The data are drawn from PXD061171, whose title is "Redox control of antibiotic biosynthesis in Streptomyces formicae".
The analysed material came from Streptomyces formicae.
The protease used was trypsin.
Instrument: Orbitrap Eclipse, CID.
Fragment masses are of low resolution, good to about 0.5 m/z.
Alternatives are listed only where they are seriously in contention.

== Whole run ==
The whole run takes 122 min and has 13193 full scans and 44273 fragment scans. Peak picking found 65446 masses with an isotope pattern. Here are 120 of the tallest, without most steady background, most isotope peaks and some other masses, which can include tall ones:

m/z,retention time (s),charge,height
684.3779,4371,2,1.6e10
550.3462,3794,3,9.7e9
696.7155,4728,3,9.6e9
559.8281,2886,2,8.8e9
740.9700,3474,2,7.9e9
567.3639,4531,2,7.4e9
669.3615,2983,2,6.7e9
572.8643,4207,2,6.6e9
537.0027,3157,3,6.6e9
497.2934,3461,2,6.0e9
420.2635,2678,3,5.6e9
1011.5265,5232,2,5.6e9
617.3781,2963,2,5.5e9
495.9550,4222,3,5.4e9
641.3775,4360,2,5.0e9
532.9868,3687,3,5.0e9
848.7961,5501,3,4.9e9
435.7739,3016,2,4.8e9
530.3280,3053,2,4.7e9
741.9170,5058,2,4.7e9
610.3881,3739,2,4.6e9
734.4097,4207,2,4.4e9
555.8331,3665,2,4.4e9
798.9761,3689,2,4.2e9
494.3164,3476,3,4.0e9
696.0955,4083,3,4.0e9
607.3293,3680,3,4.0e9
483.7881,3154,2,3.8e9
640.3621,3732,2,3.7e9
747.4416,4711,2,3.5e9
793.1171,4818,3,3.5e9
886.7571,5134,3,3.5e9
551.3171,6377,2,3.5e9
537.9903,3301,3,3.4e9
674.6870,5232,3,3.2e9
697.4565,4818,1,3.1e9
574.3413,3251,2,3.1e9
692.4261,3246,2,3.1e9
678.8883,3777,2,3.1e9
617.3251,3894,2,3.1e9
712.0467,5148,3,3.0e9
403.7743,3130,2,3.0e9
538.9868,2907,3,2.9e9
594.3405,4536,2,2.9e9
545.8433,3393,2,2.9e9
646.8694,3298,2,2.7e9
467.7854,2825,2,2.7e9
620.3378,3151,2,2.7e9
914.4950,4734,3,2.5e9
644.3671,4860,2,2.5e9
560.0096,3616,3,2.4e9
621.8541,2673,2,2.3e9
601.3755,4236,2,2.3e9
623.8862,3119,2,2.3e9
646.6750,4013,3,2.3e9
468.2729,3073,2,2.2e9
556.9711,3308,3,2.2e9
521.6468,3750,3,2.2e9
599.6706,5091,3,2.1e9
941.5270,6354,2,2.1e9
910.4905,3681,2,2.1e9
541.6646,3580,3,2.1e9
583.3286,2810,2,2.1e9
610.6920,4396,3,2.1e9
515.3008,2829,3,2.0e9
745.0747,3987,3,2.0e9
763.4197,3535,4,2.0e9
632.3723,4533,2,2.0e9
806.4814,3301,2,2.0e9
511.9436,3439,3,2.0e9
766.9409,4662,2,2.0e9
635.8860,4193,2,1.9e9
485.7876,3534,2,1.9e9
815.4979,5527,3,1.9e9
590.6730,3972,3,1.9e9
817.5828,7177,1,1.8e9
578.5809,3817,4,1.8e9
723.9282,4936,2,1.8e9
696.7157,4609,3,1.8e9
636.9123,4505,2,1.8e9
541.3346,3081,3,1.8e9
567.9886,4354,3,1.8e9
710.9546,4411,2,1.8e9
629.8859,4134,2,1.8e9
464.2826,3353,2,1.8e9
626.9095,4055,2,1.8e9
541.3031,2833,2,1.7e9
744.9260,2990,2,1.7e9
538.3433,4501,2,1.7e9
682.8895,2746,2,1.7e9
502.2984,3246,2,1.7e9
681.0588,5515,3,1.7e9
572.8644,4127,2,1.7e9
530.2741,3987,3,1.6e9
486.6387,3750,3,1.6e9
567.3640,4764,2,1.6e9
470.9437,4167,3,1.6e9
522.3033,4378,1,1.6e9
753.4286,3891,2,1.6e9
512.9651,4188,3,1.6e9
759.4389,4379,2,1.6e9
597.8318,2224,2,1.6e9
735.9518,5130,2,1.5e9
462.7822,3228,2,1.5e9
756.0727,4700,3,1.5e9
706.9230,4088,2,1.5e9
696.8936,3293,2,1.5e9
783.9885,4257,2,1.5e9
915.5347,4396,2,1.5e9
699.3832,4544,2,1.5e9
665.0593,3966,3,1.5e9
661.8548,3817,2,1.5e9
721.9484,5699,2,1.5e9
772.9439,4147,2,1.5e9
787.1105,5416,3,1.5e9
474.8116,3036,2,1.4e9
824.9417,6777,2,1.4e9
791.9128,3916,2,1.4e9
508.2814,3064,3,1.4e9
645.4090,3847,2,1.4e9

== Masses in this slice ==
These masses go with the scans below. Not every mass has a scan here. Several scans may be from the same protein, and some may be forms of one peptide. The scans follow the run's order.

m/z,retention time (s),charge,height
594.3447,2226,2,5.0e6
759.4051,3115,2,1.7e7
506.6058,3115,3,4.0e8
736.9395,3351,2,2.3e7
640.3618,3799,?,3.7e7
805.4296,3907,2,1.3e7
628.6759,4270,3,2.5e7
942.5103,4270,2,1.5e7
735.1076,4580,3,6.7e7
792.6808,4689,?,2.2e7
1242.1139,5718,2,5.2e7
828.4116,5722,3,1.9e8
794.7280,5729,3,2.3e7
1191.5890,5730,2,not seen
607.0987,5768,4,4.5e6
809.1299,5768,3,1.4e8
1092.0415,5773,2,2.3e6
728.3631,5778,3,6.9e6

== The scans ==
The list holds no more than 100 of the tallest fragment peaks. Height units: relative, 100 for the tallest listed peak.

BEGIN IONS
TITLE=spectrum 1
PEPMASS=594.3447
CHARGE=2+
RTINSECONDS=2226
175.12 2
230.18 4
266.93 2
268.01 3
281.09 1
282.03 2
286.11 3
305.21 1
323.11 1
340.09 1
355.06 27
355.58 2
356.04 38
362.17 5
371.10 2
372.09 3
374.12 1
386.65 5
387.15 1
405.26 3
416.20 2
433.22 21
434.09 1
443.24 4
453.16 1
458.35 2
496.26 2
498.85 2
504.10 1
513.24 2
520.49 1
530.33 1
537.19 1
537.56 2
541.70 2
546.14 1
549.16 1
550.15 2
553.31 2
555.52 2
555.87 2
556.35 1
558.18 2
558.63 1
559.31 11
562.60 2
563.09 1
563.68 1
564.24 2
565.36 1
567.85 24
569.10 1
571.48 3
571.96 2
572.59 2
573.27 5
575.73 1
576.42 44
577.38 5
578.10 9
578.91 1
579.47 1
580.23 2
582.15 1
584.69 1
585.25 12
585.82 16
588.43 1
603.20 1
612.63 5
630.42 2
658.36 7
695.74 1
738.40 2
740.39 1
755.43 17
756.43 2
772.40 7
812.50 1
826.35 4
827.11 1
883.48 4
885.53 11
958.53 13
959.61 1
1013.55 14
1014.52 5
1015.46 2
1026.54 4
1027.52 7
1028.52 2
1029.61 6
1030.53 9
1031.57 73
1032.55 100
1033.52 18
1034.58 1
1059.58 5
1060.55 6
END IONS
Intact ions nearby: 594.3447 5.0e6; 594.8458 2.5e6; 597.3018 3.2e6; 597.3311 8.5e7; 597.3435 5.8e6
Top candidate: [TMTpro]-GAPQNLQR - fairly confident, 90%
Peaks accounted for: 416.20 [y3], 755.43 [y6], 826.35 [y7], 362.17 [b1], 433.22 [b2], 772.40 [b5], 885.53 [b6], 1013.55 [b7], 286.11 [y2-NH3], 738.40 [y6-NH3], 405.26 [a2], 585.25 [precursor-H2O 2+], 434.09 [b2 isotope], 756.43 [y6 isotope], 1014.52 [b7 isotope]

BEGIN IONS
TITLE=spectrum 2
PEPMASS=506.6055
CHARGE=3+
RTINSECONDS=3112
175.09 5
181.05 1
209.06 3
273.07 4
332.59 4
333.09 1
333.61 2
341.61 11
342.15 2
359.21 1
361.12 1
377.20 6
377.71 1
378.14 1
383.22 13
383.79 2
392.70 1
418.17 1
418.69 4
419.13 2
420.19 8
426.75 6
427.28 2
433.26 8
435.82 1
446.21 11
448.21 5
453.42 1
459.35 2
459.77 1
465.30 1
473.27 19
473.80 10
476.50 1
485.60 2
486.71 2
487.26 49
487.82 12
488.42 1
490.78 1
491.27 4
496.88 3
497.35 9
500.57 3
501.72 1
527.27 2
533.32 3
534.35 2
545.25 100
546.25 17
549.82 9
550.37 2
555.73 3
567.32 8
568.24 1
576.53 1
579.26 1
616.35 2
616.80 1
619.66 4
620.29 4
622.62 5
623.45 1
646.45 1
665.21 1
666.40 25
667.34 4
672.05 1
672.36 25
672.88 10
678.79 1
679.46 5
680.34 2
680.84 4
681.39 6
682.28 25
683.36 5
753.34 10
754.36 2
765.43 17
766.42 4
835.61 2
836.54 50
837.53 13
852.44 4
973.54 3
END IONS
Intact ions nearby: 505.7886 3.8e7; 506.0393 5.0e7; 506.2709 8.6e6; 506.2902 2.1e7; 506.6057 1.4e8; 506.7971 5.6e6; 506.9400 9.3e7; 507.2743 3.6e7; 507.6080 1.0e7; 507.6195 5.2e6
Top candidate: [TMTpro]-DFVVAHPSADR - confident, 99%
Peaks accounted for: 175.09 [y1], 448.21 [y4], 545.25 [y5], 682.28 [y6], 341.61 [y6 2+], 753.34 [y7], 377.20 [y7 2+], 852.44 [y8], 426.75 [y8 2+], 549.82 [y10 2+], 420.19 [b1], 567.32 [b2], 666.40 [b3], 765.43 [b4], 383.22 [b4 2+], 836.54 [b5], 973.54 [b6], 487.26 [b6 2+], 672.36 [b10 2+], 546.25 [y5 isotope], 568.24 [b2 isotope], 667.34 [b3 isotope], 683.36 [y6 isotope], 754.36 [y7 isotope], 766.42 [b4 isotope], 837.53 [b5 isotope]

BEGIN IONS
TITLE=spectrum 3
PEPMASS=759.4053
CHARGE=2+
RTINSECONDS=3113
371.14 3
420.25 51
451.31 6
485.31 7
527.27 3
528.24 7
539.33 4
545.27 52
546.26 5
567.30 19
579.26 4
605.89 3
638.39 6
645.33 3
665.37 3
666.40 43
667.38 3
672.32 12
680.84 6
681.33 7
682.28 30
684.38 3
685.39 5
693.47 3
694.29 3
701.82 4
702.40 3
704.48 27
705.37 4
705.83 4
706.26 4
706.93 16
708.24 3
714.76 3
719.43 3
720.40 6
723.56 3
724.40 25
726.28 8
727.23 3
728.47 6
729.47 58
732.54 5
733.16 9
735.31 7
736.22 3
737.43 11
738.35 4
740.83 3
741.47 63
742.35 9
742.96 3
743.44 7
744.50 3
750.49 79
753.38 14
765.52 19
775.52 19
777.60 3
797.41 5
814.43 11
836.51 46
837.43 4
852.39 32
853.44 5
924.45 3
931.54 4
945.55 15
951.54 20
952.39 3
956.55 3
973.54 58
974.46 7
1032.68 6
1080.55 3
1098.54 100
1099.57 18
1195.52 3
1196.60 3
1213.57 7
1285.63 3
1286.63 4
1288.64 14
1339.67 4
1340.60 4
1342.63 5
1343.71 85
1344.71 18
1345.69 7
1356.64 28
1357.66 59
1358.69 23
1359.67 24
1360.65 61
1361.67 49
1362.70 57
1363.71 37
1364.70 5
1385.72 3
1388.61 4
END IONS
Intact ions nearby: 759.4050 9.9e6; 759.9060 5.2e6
Same neutral mass as scan 2, in a different charge state and at about the same time. The peaks in common include that scan's b4, b5, b6, b10 2+, y5, y6, y7 and y8.
Top candidate: [TMTpro]-DFVVAHPSADR - confident, 99%
Peaks accounted for: 545.27 [y5], 682.28 [y6], 753.38 [y7], 852.39 [y8], 951.54 [y9], 1098.54 [y10], 420.25 [b1], 567.30 [b2], 666.40 [b3], 765.52 [b4], 836.51 [b5], 973.54 [b6], 1343.71 [b10], 672.32 [b10 2+], 527.27 [y5-H2O], 528.24 [y5-NH3], 665.37 [y6-NH3], 735.31 [y7-H2O], 1080.55 [y10-H2O], 539.33 [a2], 638.39 [a3], 737.43 [a4], 945.55 [a6], 750.49 [precursor-H2O 2+], 546.26 [y5 isotope], 667.38 [b3 isotope], 736.22 [y7-H2O isotope], 837.43 [b5 isotope], 853.44 [y8 isotope], 952.39 [y9 isotope], 974.46 [b6 isotope], 1099.57 [y10 isotope], 1344.71 [b10 isotope]

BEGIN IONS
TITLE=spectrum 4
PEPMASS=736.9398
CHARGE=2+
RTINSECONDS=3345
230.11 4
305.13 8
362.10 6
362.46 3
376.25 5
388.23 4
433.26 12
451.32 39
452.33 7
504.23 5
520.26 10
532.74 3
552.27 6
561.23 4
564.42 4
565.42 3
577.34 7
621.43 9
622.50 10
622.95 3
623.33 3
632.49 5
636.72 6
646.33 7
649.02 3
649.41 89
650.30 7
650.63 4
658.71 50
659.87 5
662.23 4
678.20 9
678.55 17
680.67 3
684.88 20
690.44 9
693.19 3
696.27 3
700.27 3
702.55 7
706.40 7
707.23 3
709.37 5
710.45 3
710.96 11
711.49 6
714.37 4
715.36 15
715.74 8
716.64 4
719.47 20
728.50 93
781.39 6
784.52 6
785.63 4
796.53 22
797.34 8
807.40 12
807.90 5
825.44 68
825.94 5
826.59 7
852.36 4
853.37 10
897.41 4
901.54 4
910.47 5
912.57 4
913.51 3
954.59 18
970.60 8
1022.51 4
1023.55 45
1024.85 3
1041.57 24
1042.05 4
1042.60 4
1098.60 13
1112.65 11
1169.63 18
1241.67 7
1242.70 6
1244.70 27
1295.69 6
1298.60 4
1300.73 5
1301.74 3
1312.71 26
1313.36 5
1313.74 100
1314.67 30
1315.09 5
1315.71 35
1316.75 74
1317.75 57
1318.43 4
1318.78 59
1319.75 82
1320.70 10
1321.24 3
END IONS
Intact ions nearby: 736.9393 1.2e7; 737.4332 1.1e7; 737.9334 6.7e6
Top candidate: [TMTpro]-AGAGQYGIK[TMTpro] - fairly confident, 90%
Peaks accounted for: 451.32 [y1], 564.42 [y2], 621.43 [y3], 784.52 [y4], 912.57 [y5], 376.25 [b1], 433.26 [b2], 504.23 [b3], 561.23 [b4], 852.36 [b6], 452.33 [y1 isotope]

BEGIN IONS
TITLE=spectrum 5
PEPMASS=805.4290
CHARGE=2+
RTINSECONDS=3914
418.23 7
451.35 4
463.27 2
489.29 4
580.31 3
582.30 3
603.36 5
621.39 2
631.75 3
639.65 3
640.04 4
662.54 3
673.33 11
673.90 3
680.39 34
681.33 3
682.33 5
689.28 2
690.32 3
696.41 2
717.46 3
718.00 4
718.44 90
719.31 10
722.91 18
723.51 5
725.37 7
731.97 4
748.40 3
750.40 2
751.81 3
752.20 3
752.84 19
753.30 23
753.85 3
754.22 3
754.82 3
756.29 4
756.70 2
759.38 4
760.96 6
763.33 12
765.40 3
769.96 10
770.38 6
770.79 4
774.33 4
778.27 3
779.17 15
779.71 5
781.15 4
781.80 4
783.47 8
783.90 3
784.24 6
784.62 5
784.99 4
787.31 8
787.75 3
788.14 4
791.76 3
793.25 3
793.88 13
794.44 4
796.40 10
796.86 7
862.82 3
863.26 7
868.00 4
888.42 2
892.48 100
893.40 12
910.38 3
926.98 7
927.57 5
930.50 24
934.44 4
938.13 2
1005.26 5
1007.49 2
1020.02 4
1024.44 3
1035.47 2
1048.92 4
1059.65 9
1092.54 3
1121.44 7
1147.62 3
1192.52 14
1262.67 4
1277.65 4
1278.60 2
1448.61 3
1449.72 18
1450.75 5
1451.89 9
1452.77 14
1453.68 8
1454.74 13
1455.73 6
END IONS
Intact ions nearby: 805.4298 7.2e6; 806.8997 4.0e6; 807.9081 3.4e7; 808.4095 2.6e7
Top candidate: [TMTpro]-LANDPDFTVGTR - confident, 99%
Peaks accounted for: 680.39 [y6], 892.48 [y8], 1007.49 [y9], 1121.44 [y10], 1192.52 [y11], 418.23 [b1], 489.29 [b2], 603.36 [b3], 718.44 [b4], 930.50 [b6], 1277.65 [b9], 1059.65 [b7-H2O], 796.40 [precursor-H2O 2+], 681.33 [y6 isotope], 719.31 [b4 isotope], 893.40 [y8 isotope], 1278.60 [b9 isotope]

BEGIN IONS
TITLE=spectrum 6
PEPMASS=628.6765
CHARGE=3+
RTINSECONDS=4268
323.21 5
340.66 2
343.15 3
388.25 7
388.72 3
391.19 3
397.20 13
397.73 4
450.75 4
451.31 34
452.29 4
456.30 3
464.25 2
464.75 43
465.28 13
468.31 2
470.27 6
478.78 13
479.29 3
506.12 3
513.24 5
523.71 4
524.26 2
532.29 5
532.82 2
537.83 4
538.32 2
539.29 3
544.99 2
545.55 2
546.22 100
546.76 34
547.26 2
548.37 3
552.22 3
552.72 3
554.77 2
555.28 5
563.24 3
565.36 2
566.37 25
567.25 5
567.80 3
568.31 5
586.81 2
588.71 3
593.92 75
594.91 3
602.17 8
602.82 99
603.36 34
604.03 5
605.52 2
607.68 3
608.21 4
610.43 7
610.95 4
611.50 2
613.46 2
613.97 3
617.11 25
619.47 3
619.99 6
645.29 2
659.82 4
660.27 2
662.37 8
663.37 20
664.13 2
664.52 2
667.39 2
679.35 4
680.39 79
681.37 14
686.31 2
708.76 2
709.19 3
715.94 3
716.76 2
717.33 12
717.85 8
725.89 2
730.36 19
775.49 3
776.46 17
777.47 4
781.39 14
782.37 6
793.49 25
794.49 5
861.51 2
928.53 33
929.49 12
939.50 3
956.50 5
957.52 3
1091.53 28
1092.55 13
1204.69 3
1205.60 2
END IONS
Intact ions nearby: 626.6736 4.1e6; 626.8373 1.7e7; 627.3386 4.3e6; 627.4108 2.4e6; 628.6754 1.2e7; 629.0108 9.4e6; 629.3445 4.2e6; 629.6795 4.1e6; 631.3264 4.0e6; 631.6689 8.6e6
Top candidate: [TMTpro]-YAAGNFYINDK[TMTpro] - confident, 99%
Peaks accounted for: 451.31 [y1], 566.37 [y2], 680.39 [y3], 793.49 [y4], 397.20 [y4 2+], 956.50 [y5], 478.78 [y5 2+], 468.31 [b1], 539.29 [b2], 610.43 [b3], 667.39 [b4], 781.39 [b5], 391.19 [b5 2+], 928.53 [b6], 464.75 [b6 2+], 1091.53 [b7], 546.22 [b7 2+], 1204.69 [b8], 602.82 [b8 2+], 659.82 [b9 2+], 717.33 [b10 2+], 548.37 [y2-H2O], 662.37 [y3-H2O], 663.37 [y3-NH3], 775.49 [y4-H2O], 776.46 [y4-NH3], 593.92 [b8-H2O 2+], 452.29 [y1 isotope], 567.25 [y2 isotope], 681.37 [y3 isotope], 777.47 [y4-NH3 isotope], 782.37 [b5 isotope], 794.49 [y4 isotope], 929.49 [b6 isotope], 957.52 [y5 isotope], 1092.55 [b7 isotope], 1205.60 [b8 isotope]

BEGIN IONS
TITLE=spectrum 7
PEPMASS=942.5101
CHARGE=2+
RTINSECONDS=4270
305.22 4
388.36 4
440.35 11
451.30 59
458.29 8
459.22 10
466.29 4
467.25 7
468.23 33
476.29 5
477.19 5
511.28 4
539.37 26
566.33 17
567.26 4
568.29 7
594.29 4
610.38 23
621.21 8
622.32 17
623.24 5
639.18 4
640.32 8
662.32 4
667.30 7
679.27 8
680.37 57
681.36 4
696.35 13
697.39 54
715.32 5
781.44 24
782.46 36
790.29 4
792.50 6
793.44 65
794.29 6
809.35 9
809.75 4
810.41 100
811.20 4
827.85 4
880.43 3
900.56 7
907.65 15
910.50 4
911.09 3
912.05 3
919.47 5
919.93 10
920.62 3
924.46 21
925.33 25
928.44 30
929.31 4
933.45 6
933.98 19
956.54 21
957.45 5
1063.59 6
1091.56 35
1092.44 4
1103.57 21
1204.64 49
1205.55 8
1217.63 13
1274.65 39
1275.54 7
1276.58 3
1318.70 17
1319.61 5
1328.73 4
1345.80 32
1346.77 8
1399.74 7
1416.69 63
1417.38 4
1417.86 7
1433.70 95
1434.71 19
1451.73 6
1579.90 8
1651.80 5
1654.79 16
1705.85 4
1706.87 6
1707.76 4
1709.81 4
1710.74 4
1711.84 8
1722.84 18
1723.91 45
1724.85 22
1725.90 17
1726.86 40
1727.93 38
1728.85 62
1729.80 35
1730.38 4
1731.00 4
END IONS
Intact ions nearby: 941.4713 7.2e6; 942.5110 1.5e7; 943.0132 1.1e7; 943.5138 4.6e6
The same neutral mass as scan 6, in a different charge state and at about the same time. Shared peaks include scan 6's b6, b7, b8, y1, y2, y3, y4 and y5.
Top candidate: [TMTpro]-YAAGNFYINDK[TMTpro] - confident, 99%
Peaks accounted for: 451.30 [y1], 566.33 [y2], 680.37 [y3], 793.44 [y4], 956.54 [y5], 1103.57 [y6], 1217.63 [y7], 1274.65 [y8], 1345.80 [y9], 1416.69 [y10], 468.23 [b1], 539.37 [b2], 610.38 [b3], 667.30 [b4], 781.44 [b5], 928.44 [b6], 1091.56 [b7], 1204.64 [b8], 1318.70 [b9], 1433.70 [b10], 662.32 [y3-H2O], 1328.73 [y9-NH3], 1399.74 [y10-NH3], 910.50 [b6-H2O], 440.35 [a1], 511.28 [a2], 900.56 [a6], 1063.59 [a7], 933.45 [precursor-H2O 2+], 567.26 [y2 isotope], 681.36 [y3 isotope], 794.29 [y4 isotope], 929.31 [b6 isotope], 957.45 [y5 isotope], 1092.44 [b7 isotope], 1205.55 [b8 isotope], 1275.54 [y8 isotope], 1319.61 [b9 isotope], 1346.77 [y9 isotope], 1434.71 [b10 isotope]

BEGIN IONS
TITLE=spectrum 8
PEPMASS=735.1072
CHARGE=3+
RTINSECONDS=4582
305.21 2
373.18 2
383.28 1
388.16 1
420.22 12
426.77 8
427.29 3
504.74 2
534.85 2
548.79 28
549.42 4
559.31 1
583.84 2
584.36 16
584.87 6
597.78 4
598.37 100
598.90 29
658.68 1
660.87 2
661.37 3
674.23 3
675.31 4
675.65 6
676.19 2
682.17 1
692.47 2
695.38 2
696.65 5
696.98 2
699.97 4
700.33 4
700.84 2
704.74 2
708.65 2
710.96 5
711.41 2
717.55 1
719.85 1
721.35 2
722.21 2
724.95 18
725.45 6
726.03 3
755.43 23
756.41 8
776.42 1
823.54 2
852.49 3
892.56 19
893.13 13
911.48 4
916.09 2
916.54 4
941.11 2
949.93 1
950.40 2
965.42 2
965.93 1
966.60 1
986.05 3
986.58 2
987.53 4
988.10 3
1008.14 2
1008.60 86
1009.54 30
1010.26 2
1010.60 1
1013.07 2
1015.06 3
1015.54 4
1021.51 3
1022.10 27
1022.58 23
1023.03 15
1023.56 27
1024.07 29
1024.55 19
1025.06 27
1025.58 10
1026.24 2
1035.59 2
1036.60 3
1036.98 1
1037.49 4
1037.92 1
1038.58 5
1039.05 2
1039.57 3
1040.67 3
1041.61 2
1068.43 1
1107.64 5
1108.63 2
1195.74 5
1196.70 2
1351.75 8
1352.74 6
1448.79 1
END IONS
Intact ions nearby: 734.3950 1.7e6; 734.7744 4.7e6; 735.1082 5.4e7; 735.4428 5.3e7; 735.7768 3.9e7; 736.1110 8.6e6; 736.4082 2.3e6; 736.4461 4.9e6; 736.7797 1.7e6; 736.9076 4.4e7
Top candidate: [TMTpro]-DK[TMTpro]PFVPGVPVGEVVR - confident, 99%
Peaks accounted for: 373.18 [y3], 755.43 [y7], 911.48 [y9], 1008.60 [y10], 504.74 [y10 2+], 1107.64 [y11], 1351.75 [y13], 892.56 [y14 2+], 420.22 [b1], 852.49 [b2], 426.77 [b2 2+], 548.79 [b4 2+], 1195.74 [b5], 598.37 [b5 2+], 675.65 [b7 2+], 724.95 [b8 2+], 1015.06 [b14 2+], 756.41 [y7 isotope], 1009.54 [y10 isotope], 1108.63 [y11 isotope], 1196.70 [b5 isotope], 1352.74 [y13 isotope]

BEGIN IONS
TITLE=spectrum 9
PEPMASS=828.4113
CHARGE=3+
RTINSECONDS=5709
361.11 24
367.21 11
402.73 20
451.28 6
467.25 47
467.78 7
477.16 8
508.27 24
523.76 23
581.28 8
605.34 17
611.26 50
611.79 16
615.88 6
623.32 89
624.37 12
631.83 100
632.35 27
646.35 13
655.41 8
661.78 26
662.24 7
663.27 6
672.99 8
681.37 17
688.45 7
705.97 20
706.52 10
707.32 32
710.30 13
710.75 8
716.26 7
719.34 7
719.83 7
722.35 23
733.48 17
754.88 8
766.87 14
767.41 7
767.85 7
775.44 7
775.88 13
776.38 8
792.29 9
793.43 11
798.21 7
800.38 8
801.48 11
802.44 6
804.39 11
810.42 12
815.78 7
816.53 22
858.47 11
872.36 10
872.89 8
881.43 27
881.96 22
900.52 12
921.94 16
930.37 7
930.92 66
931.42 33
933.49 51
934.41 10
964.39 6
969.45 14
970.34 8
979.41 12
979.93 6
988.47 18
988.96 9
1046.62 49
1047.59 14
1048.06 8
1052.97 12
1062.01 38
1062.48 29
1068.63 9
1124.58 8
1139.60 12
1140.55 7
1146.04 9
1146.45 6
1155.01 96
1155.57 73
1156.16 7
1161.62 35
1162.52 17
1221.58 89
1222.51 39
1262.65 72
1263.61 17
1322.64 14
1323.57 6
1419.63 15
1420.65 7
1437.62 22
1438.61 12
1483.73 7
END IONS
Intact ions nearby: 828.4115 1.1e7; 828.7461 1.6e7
Top candidate: [TMTpro]-TAQQAEIDTPC[Carbamidomethyl]ELVDFWR - confident, 99%
Peaks accounted for: 361.11 [y2], 508.27 [y3], 623.32 [y4], 722.35 [y5], 964.39 [y7], 1124.58 [y8], 1221.58 [y9], 611.26 [y9 2+], 1322.64 [y10], 661.78 [y10 2+], 1437.62 [y11], 719.34 [y11 2+], 775.88 [y12 2+], 477.16 [b2], 605.34 [b3], 733.48 [b4], 804.39 [b5], 933.49 [b6], 467.25 [b6 2+], 1046.62 [b7], 1161.62 [b8], 1262.65 [b9], 631.83 [b9 2+], 881.43 [b13 2+], 930.92 [b14 2+], 988.47 [b15 2+], 1062.01 [b16 2+], 1155.01 [b17 2+], 1419.63 [y11-H2O], 766.87 [y12-H2O 2+], 921.94 [b14-H2O 2+], 1052.97 [b16-H2O 2+], 1146.04 [b17-H2O 2+], 624.37 [y4 isotope], 934.41 [b6 isotope], 1047.59 [b7 isotope], 1162.52 [b8 isotope], 1222.51 [y9 isotope], 1263.61 [b9 isotope], 1323.57 [y10 isotope], 1438.61 [y11 isotope]

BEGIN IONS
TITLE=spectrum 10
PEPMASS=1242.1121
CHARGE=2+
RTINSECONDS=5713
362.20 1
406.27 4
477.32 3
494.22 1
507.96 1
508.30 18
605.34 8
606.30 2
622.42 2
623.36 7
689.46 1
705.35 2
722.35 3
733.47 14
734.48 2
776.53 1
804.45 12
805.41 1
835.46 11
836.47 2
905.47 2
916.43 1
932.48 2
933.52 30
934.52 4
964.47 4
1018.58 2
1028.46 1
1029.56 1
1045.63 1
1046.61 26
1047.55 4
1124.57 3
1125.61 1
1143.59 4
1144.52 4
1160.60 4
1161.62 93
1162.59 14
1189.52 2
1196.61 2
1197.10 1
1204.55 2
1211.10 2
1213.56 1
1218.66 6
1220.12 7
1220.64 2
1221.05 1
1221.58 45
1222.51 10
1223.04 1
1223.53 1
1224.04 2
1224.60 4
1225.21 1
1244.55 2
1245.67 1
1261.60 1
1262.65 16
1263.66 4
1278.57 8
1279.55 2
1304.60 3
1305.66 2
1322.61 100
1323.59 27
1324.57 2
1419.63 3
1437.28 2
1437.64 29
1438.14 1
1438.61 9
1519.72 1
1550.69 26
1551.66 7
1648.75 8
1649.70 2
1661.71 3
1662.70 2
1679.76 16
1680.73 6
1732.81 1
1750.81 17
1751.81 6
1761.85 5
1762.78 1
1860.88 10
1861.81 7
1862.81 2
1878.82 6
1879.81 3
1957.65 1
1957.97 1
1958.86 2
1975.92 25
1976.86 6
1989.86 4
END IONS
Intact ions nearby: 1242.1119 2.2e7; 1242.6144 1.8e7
The same neutral mass as scan 9, at another charge and at about the same time. Recurring here: that scan's y3, y4, y5, y7, y8, y9, y10 and y11.
Top candidate: [TMTpro]-TAQQAEIDTPC[Carbamidomethyl]ELVDFWR - confident, 99%
Peaks accounted for: 508.30 [y3], 623.36 [y4], 722.35 [y5], 835.46 [y6], 964.47 [y7], 1124.57 [y8], 1221.58 [y9], 1322.61 [y10], 1437.64 [y11], 1550.69 [y12], 1679.76 [y13], 1750.81 [y14], 1878.82 [y15], 406.27 [b1], 477.32 [b2], 605.34 [b3], 733.47 [b4], 804.45 [b5], 933.52 [b6], 1046.61 [b7], 1161.62 [b8], 1262.65 [b9], 1519.72 [b11], 1648.75 [b12], 1761.85 [b13], 1860.88 [b14], 1975.92 [b15], 1304.60 [y10-H2O], 1419.63 [y11-H2O], 1661.71 [y13-H2O], 1989.86 [y16-NH3], 1143.59 [b8-H2O], 1957.97 [b15-H2O], 1958.86 [b15-NH3], 905.47 [a6], 734.48 [b4 isotope], 805.41 [b5 isotope], 836.47 [y6 isotope], 934.52 [b6 isotope], 1047.55 [b7 isotope], 1125.61 [y8 isotope], 1162.59 [b8 isotope], 1222.51 [y9 isotope], 1263.66 [b9 isotope], 1323.59 [y10 isotope], 1551.66 [y12 isotope], 1649.70 [b12 isotope], 1680.73 [y13 isotope], 1751.81 [y14 isotope], 1762.78 [b13 isotope], 1879.81 [y15 isotope], 1976.86 [b15 isotope]

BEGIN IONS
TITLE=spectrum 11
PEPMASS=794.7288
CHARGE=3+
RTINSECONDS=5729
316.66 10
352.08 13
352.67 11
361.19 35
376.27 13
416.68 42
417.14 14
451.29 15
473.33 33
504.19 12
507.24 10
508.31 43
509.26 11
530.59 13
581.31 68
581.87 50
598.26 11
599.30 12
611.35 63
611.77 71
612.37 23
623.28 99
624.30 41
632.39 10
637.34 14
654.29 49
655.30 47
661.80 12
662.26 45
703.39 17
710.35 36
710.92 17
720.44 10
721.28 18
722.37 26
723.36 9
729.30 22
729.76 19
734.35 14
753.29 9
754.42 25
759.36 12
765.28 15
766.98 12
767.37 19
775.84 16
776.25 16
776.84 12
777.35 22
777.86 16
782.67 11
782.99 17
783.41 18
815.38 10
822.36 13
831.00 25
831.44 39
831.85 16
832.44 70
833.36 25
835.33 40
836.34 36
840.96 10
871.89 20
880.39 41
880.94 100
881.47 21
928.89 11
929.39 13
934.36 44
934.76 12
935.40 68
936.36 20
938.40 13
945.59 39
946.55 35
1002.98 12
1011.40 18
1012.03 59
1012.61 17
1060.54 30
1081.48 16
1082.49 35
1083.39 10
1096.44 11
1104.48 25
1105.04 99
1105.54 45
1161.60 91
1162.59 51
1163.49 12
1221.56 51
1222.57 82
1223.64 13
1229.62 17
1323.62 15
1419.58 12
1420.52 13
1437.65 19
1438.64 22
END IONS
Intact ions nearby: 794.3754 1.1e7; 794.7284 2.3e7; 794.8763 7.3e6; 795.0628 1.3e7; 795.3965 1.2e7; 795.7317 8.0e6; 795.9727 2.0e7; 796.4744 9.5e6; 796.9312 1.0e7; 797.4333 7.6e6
Compared with scan 10, the neutral mass is about 101.05 Da lighter. Shared peaks include scan 10's y3, y4, y5, y6, y9 and y11. Shifted by that mass: that scan's b2 to 376.27 (b1 here), b4 to 632.39 (b3 here), b5 to 703.39 (b4 here), b6 to 832.44 (b5 here), b7 to 945.59 (b6 here).
Top candidate: [TMTpro]-AQQAEIDTPC[Carbamidomethyl]ELVDFWR - confident, 99%
Peaks accounted for: 361.19 [y2], 508.31 [y3], 623.28 [y4], 722.37 [y5], 835.33 [y6], 1221.56 [y9], 611.77 [y9 2+], 662.26 [y10 2+], 1437.65 [y11], 775.84 [y12 2+], 376.27 [b1], 632.39 [b3], 703.39 [b4], 832.44 [b5], 945.59 [b6], 1060.54 [b7], 1161.60 [b8], 581.31 [b8 2+], 831.00 [b12 2+], 880.94 [b13 2+], 1011.40 [b15 2+], 1104.48 [b16 2+], 815.38 [b5-NH3], 509.26 [y3 isotope], 624.30 [y4 isotope], 723.36 [y5 isotope], 833.36 [b5 isotope], 1162.59 [b8 isotope]

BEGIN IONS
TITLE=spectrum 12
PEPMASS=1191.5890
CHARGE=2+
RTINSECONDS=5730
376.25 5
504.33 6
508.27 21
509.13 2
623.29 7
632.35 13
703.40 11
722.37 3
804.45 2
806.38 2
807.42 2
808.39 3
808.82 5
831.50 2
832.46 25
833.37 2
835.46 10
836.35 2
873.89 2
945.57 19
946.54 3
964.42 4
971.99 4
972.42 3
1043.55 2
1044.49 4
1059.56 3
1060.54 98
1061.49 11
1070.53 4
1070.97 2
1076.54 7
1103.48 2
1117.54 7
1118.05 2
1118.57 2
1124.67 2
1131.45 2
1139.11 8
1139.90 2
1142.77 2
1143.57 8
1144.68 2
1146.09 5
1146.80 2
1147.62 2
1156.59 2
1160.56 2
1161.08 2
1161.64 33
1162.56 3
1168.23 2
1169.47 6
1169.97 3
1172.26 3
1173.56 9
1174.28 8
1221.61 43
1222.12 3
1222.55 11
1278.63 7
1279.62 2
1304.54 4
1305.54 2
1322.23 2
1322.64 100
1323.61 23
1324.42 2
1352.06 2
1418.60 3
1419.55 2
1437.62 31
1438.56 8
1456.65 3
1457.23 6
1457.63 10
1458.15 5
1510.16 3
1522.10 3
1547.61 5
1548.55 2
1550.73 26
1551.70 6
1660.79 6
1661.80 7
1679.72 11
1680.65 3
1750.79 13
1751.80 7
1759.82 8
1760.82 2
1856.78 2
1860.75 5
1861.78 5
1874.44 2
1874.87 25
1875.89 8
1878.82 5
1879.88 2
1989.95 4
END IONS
Same neutral mass as scan 11, in a different charge state and at about the same time. Shared peaks include that scan's b7, b8, y3, y4, y5, y6, y9 and y11.
Top candidate: [TMTpro]-AQQAEIDTPC[Carbamidomethyl]ELVDFWR - confident, 99%
Peaks accounted for: 508.27 [y3], 623.29 [y4], 722.37 [y5], 835.46 [y6], 964.42 [y7], 1124.67 [y8], 1221.61 [y9], 1322.64 [y10], 1437.62 [y11], 1550.73 [y12], 1679.72 [y13], 1750.79 [y14], 1878.82 [y15], 376.25 [b1], 504.33 [b2], 632.35 [b3], 703.40 [b4], 832.46 [b5], 945.57 [b6], 1060.54 [b7], 1161.64 [b8], 1418.60 [b10], 1547.61 [b11], 1660.79 [b12], 1759.82 [b13], 1874.87 [b14], 1304.54 [y10-H2O], 1661.80 [y13-H2O], 1989.95 [y16-NH3], 1043.55 [b7-NH3], 1143.57 [b8-H2O], 509.13 [y3 isotope], 833.37 [b5 isotope], 836.35 [y6 isotope], 1061.49 [b7 isotope], 1162.56 [b8 isotope], 1323.61 [y10 isotope], 1438.56 [y11 isotope], 1548.55 [b11 isotope], 1551.70 [y12 isotope], 1680.65 [y13 isotope], 1751.80 [y14 isotope], 1760.82 [b13 isotope], 1875.89 [b14 isotope], 1879.88 [y15 isotope]

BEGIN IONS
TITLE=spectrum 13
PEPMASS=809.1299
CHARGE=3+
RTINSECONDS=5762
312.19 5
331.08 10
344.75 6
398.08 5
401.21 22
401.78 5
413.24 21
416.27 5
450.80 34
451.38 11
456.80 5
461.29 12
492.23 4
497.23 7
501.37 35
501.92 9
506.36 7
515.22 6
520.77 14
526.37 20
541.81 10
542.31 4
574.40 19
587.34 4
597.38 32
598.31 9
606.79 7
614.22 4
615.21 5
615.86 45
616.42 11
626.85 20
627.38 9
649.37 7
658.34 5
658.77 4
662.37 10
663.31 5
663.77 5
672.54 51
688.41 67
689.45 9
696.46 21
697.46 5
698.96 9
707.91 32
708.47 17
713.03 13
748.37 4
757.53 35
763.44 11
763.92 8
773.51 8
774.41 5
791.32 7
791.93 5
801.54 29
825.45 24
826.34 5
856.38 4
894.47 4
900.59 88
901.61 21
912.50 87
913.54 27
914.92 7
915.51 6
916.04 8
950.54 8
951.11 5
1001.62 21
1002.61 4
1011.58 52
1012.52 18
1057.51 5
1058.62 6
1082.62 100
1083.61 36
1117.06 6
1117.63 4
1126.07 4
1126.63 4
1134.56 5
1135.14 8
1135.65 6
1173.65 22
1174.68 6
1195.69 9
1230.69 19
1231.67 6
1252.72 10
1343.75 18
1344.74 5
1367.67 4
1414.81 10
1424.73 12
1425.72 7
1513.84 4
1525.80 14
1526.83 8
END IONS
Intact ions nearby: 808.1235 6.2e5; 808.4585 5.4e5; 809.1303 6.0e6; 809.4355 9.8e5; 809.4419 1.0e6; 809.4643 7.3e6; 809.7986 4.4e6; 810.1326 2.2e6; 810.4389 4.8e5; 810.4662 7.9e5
Top candidate: [TMTpro]-GVINLVTGDGIAVSEVALTHR - confident, 99%
Peaks accounted for: 312.19 [y2], 413.24 [y3], 526.37 [y4], 597.38 [y5], 696.46 [y6], 825.45 [y7], 912.50 [y8], 1011.58 [y9], 506.36 [y9 2+], 1082.62 [y10], 541.81 [y10 2+], 1195.69 [y11], 1252.72 [y12], 626.85 [y12 2+], 1367.67 [y13], 1424.73 [y14], 713.03 [y14 2+], 1525.80 [y15], 763.44 [y15 2+], 461.29 [b2], 574.40 [b3], 688.41 [b4], 801.54 [b5], 900.59 [b6], 1001.62 [b7], 501.37 [b7 2+], 1058.62 [b8], 1173.65 [b9], 1230.69 [b10], 615.86 [b10 2+], 1343.75 [b11], 672.54 [b11 2+], 1414.81 [b12], 707.91 [b12 2+], 1513.84 [b13], 757.53 [b13 2+], 950.54 [b17 2+], 1126.07 [b20 2+], 894.47 [y8-H2O], 698.96 [b12-H2O 2+], 791.93 [b14-H2O 2+], 773.51 [a5], 450.80 [b6 2+ or y13-H2O 3+], 689.45 [b4 isotope], 697.46 [y6 isotope], 826.34 [y7 isotope], 901.61 [b6 isotope], 913.54 [y8 isotope], 1002.61 [b7 isotope], 1012.52 [y9 isotope], 1083.61 [y10 isotope], 1174.68 [b9 isotope], 1231.67 [b10 isotope], 1344.74 [b11 isotope], 1425.72 [y14 isotope], 1526.83 [y15 isotope]

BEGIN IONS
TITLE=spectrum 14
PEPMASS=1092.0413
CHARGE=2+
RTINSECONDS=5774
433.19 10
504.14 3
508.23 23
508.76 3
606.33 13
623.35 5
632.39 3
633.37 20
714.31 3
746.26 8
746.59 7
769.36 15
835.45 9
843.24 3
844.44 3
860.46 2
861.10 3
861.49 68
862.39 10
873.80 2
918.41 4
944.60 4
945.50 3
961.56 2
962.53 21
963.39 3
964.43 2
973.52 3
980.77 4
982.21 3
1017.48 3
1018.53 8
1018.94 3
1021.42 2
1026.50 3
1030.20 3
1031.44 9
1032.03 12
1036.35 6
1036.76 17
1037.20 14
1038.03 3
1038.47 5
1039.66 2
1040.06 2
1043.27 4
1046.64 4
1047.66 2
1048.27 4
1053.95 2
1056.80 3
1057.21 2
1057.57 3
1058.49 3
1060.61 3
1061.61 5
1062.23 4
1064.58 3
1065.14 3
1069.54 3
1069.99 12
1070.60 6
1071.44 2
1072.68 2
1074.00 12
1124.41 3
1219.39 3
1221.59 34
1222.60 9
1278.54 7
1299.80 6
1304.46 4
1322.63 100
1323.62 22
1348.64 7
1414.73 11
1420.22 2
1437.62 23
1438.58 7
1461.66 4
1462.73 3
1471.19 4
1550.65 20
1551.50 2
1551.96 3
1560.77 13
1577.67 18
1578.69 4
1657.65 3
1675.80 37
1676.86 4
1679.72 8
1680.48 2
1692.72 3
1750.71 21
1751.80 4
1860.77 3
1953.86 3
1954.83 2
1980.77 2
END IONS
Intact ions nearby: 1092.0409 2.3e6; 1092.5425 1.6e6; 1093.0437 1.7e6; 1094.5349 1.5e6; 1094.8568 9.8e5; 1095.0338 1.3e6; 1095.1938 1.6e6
Relative to scan 12, this peptide measures about 199.10 Da lighter. Shared peaks include that scan's y6, y8, y9, y10, y11, y12, y13 and y14. Shifted by that mass: that scan's b3 to 433.19 (b1 here), b5 to 633.37 (b3 here), b7 to 861.49 (b5 here), b8 to 962.53 (b6 here), b11 to 1348.64 (b9 here).
Top candidate: [TMTpro]-QAEIDTPC[Carbamidomethyl]ELVDFWR - confident, 99%
Peaks accounted for: 508.23 [y3], 623.35 [y4], 835.45 [y6], 1124.41 [y8], 1221.59 [y9], 1322.63 [y10], 1437.62 [y11], 1550.65 [y12], 1679.72 [y13], 1750.71 [y14], 433.19 [b1], 633.37 [b3], 861.49 [b5], 962.53 [b6], 1348.64 [b9], 1461.66 [b10], 1560.77 [b11], 1675.80 [b12], 606.33 [y4-NH3], 844.44 [b5-NH3], 944.60 [b6-H2O], 862.39 [b5 isotope], 963.39 [b6 isotope], 1222.60 [y9 isotope], 1323.62 [y10 isotope], 1438.58 [y11 isotope], 1462.73 [b10 isotope], 1551.50 [y12 isotope], 1676.86 [b12 isotope], 1751.80 [y14 isotope]

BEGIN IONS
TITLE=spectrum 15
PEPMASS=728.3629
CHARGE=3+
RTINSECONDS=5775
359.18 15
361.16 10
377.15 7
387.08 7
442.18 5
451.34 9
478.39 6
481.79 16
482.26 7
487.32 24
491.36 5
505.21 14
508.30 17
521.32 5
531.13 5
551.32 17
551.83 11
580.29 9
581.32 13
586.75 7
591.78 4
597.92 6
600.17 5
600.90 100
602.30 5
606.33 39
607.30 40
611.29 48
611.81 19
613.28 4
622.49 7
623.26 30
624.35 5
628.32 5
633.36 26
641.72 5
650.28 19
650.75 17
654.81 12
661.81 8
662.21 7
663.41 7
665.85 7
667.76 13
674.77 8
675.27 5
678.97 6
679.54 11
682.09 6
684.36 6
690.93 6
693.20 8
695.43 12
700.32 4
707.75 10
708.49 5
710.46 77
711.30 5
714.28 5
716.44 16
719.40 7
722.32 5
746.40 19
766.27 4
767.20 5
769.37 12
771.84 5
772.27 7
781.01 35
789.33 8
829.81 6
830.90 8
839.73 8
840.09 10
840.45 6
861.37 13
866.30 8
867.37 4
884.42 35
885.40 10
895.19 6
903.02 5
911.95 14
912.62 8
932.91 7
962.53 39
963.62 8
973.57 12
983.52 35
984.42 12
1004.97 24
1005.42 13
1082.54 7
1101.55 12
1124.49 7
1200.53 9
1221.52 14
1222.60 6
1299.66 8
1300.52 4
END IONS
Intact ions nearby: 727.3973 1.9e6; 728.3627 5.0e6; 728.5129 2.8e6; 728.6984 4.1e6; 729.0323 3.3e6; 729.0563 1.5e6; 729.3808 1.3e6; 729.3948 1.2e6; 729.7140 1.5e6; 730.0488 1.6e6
The same neutral mass as scan 14, at another charge and at about the same time. Recurring here: that scan's b3, b5, b6, y3, y4, y8 and y9.
Top candidate: [TMTpro]-QAEIDTPC[Carbamidomethyl]ELVDFWR - confident, 99%
Peaks accounted for: 361.16 [y2], 508.30 [y3], 623.26 [y4], 1124.49 [y8], 1221.52 [y9], 611.29 [y9 2+], 661.81 [y10 2+], 719.40 [y11 2+], 840.45 [y13 2+], 633.36 [b3], 746.40 [b4], 861.37 [b5], 962.53 [b6], 674.77 [b9 2+], 781.01 [b11 2+], 911.95 [b13 2+], 1004.97 [b14 2+], 710.46 [y11-H2O 2+], 487.32 [b2-NH3], 624.35 [y4 isotope], 963.62 [b6 isotope], 1222.60 [y9 isotope]

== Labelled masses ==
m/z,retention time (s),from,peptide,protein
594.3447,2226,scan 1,[TMTpro]-GAPQNLQR,L-glutamate gamma-semialdehyde dehydrogenase (A0A291QGL3)
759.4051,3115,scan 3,[TMTpro]-DFVVAHPSADR,L-glutamate gamma-semialdehyde dehydrogenase (A0A291QGL3)
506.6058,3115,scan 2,[TMTpro]-DFVVAHPSADR,L-glutamate gamma-semialdehyde dehydrogenase (A0A291QGL3)
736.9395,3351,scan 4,[TMTpro]-AGAGQYGIK[TMTpro],Cell shape-determining protein MreC (A0A291Q7Z6)
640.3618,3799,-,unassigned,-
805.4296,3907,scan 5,[TMTpro]-LANDPDFTVGTR,Cell shape-determining protein MreC (A0A291Q7Z6)
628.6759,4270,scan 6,[TMTpro]-YAAGNFYINDK[TMTpro],L-glutamate gamma-semialdehyde dehydrogenase (A0A291QGL3)
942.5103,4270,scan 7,[TMTpro]-YAAGNFYINDK[TMTpro],L-glutamate gamma-semialdehyde dehydrogenase (A0A291QGL3)
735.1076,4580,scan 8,[TMTpro]-DK[TMTpro]PFVPGVPVGEVVR,Cell shape-determining protein MreC (A0A291Q7Z6)
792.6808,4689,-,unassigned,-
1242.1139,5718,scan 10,[TMTpro]-TAQQAEIDTPC[Carbamidomethyl]ELVDFWR,L-glutamate gamma-semialdehyde dehydrogenase (A0A291QGL3)
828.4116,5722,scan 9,[TMTpro]-TAQQAEIDTPC[Carbamidomethyl]ELVDFWR,L-glutamate gamma-semialdehyde dehydrogenase (A0A291QGL3)
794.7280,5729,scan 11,[TMTpro]-AQQAEIDTPC[Carbamidomethyl]ELVDFWR,L-glutamate gamma-semialdehyde dehydrogenase (A0A291QGL3)
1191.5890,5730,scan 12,[TMTpro]-AQQAEIDTPC[Carbamidomethyl]ELVDFWR,L-glutamate gamma-semialdehyde dehydrogenase (A0A291QGL3)
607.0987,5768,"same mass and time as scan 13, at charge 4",[TMTpro]-GVINLVTGDGIAVSEVALTHR,L-glutamate gamma-semialdehyde dehydrogenase (A0A291QGL3)
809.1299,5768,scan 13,[TMTpro]-GVINLVTGDGIAVSEVALTHR,L-glutamate gamma-semialdehyde dehydrogenase (A0A291QGL3)
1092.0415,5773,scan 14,[TMTpro]-QAEIDTPC[Carbamidomethyl]ELVDFWR,L-glutamate gamma-semialdehyde dehydrogenase (A0A291QGL3)
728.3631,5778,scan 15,[TMTpro]-QAEIDTPC[Carbamidomethyl]ELVDFWR,L-glutamate gamma-semialdehyde dehydrogenase (A0A291QGL3)

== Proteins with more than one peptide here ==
- Scans 1, 2, 3, 6, 7, 9, 10, 11, 12, 13, 14 and 15: 7 peptides of L-glutamate gamma-semialdehyde dehydrogenase (KY5_5680, A0A291QGL3). These scans cover residues 133-150, 237-257, 299-309, 479-489 and 513-520 of its 543 residues.
- Scans 4, 5 and 8: 3 peptides of Cell shape-determining protein MreC (KY5_2724c, A0A291Q7Z6). These scans cover residues 110-118, 173-184 and 227-241 of its 317 residues.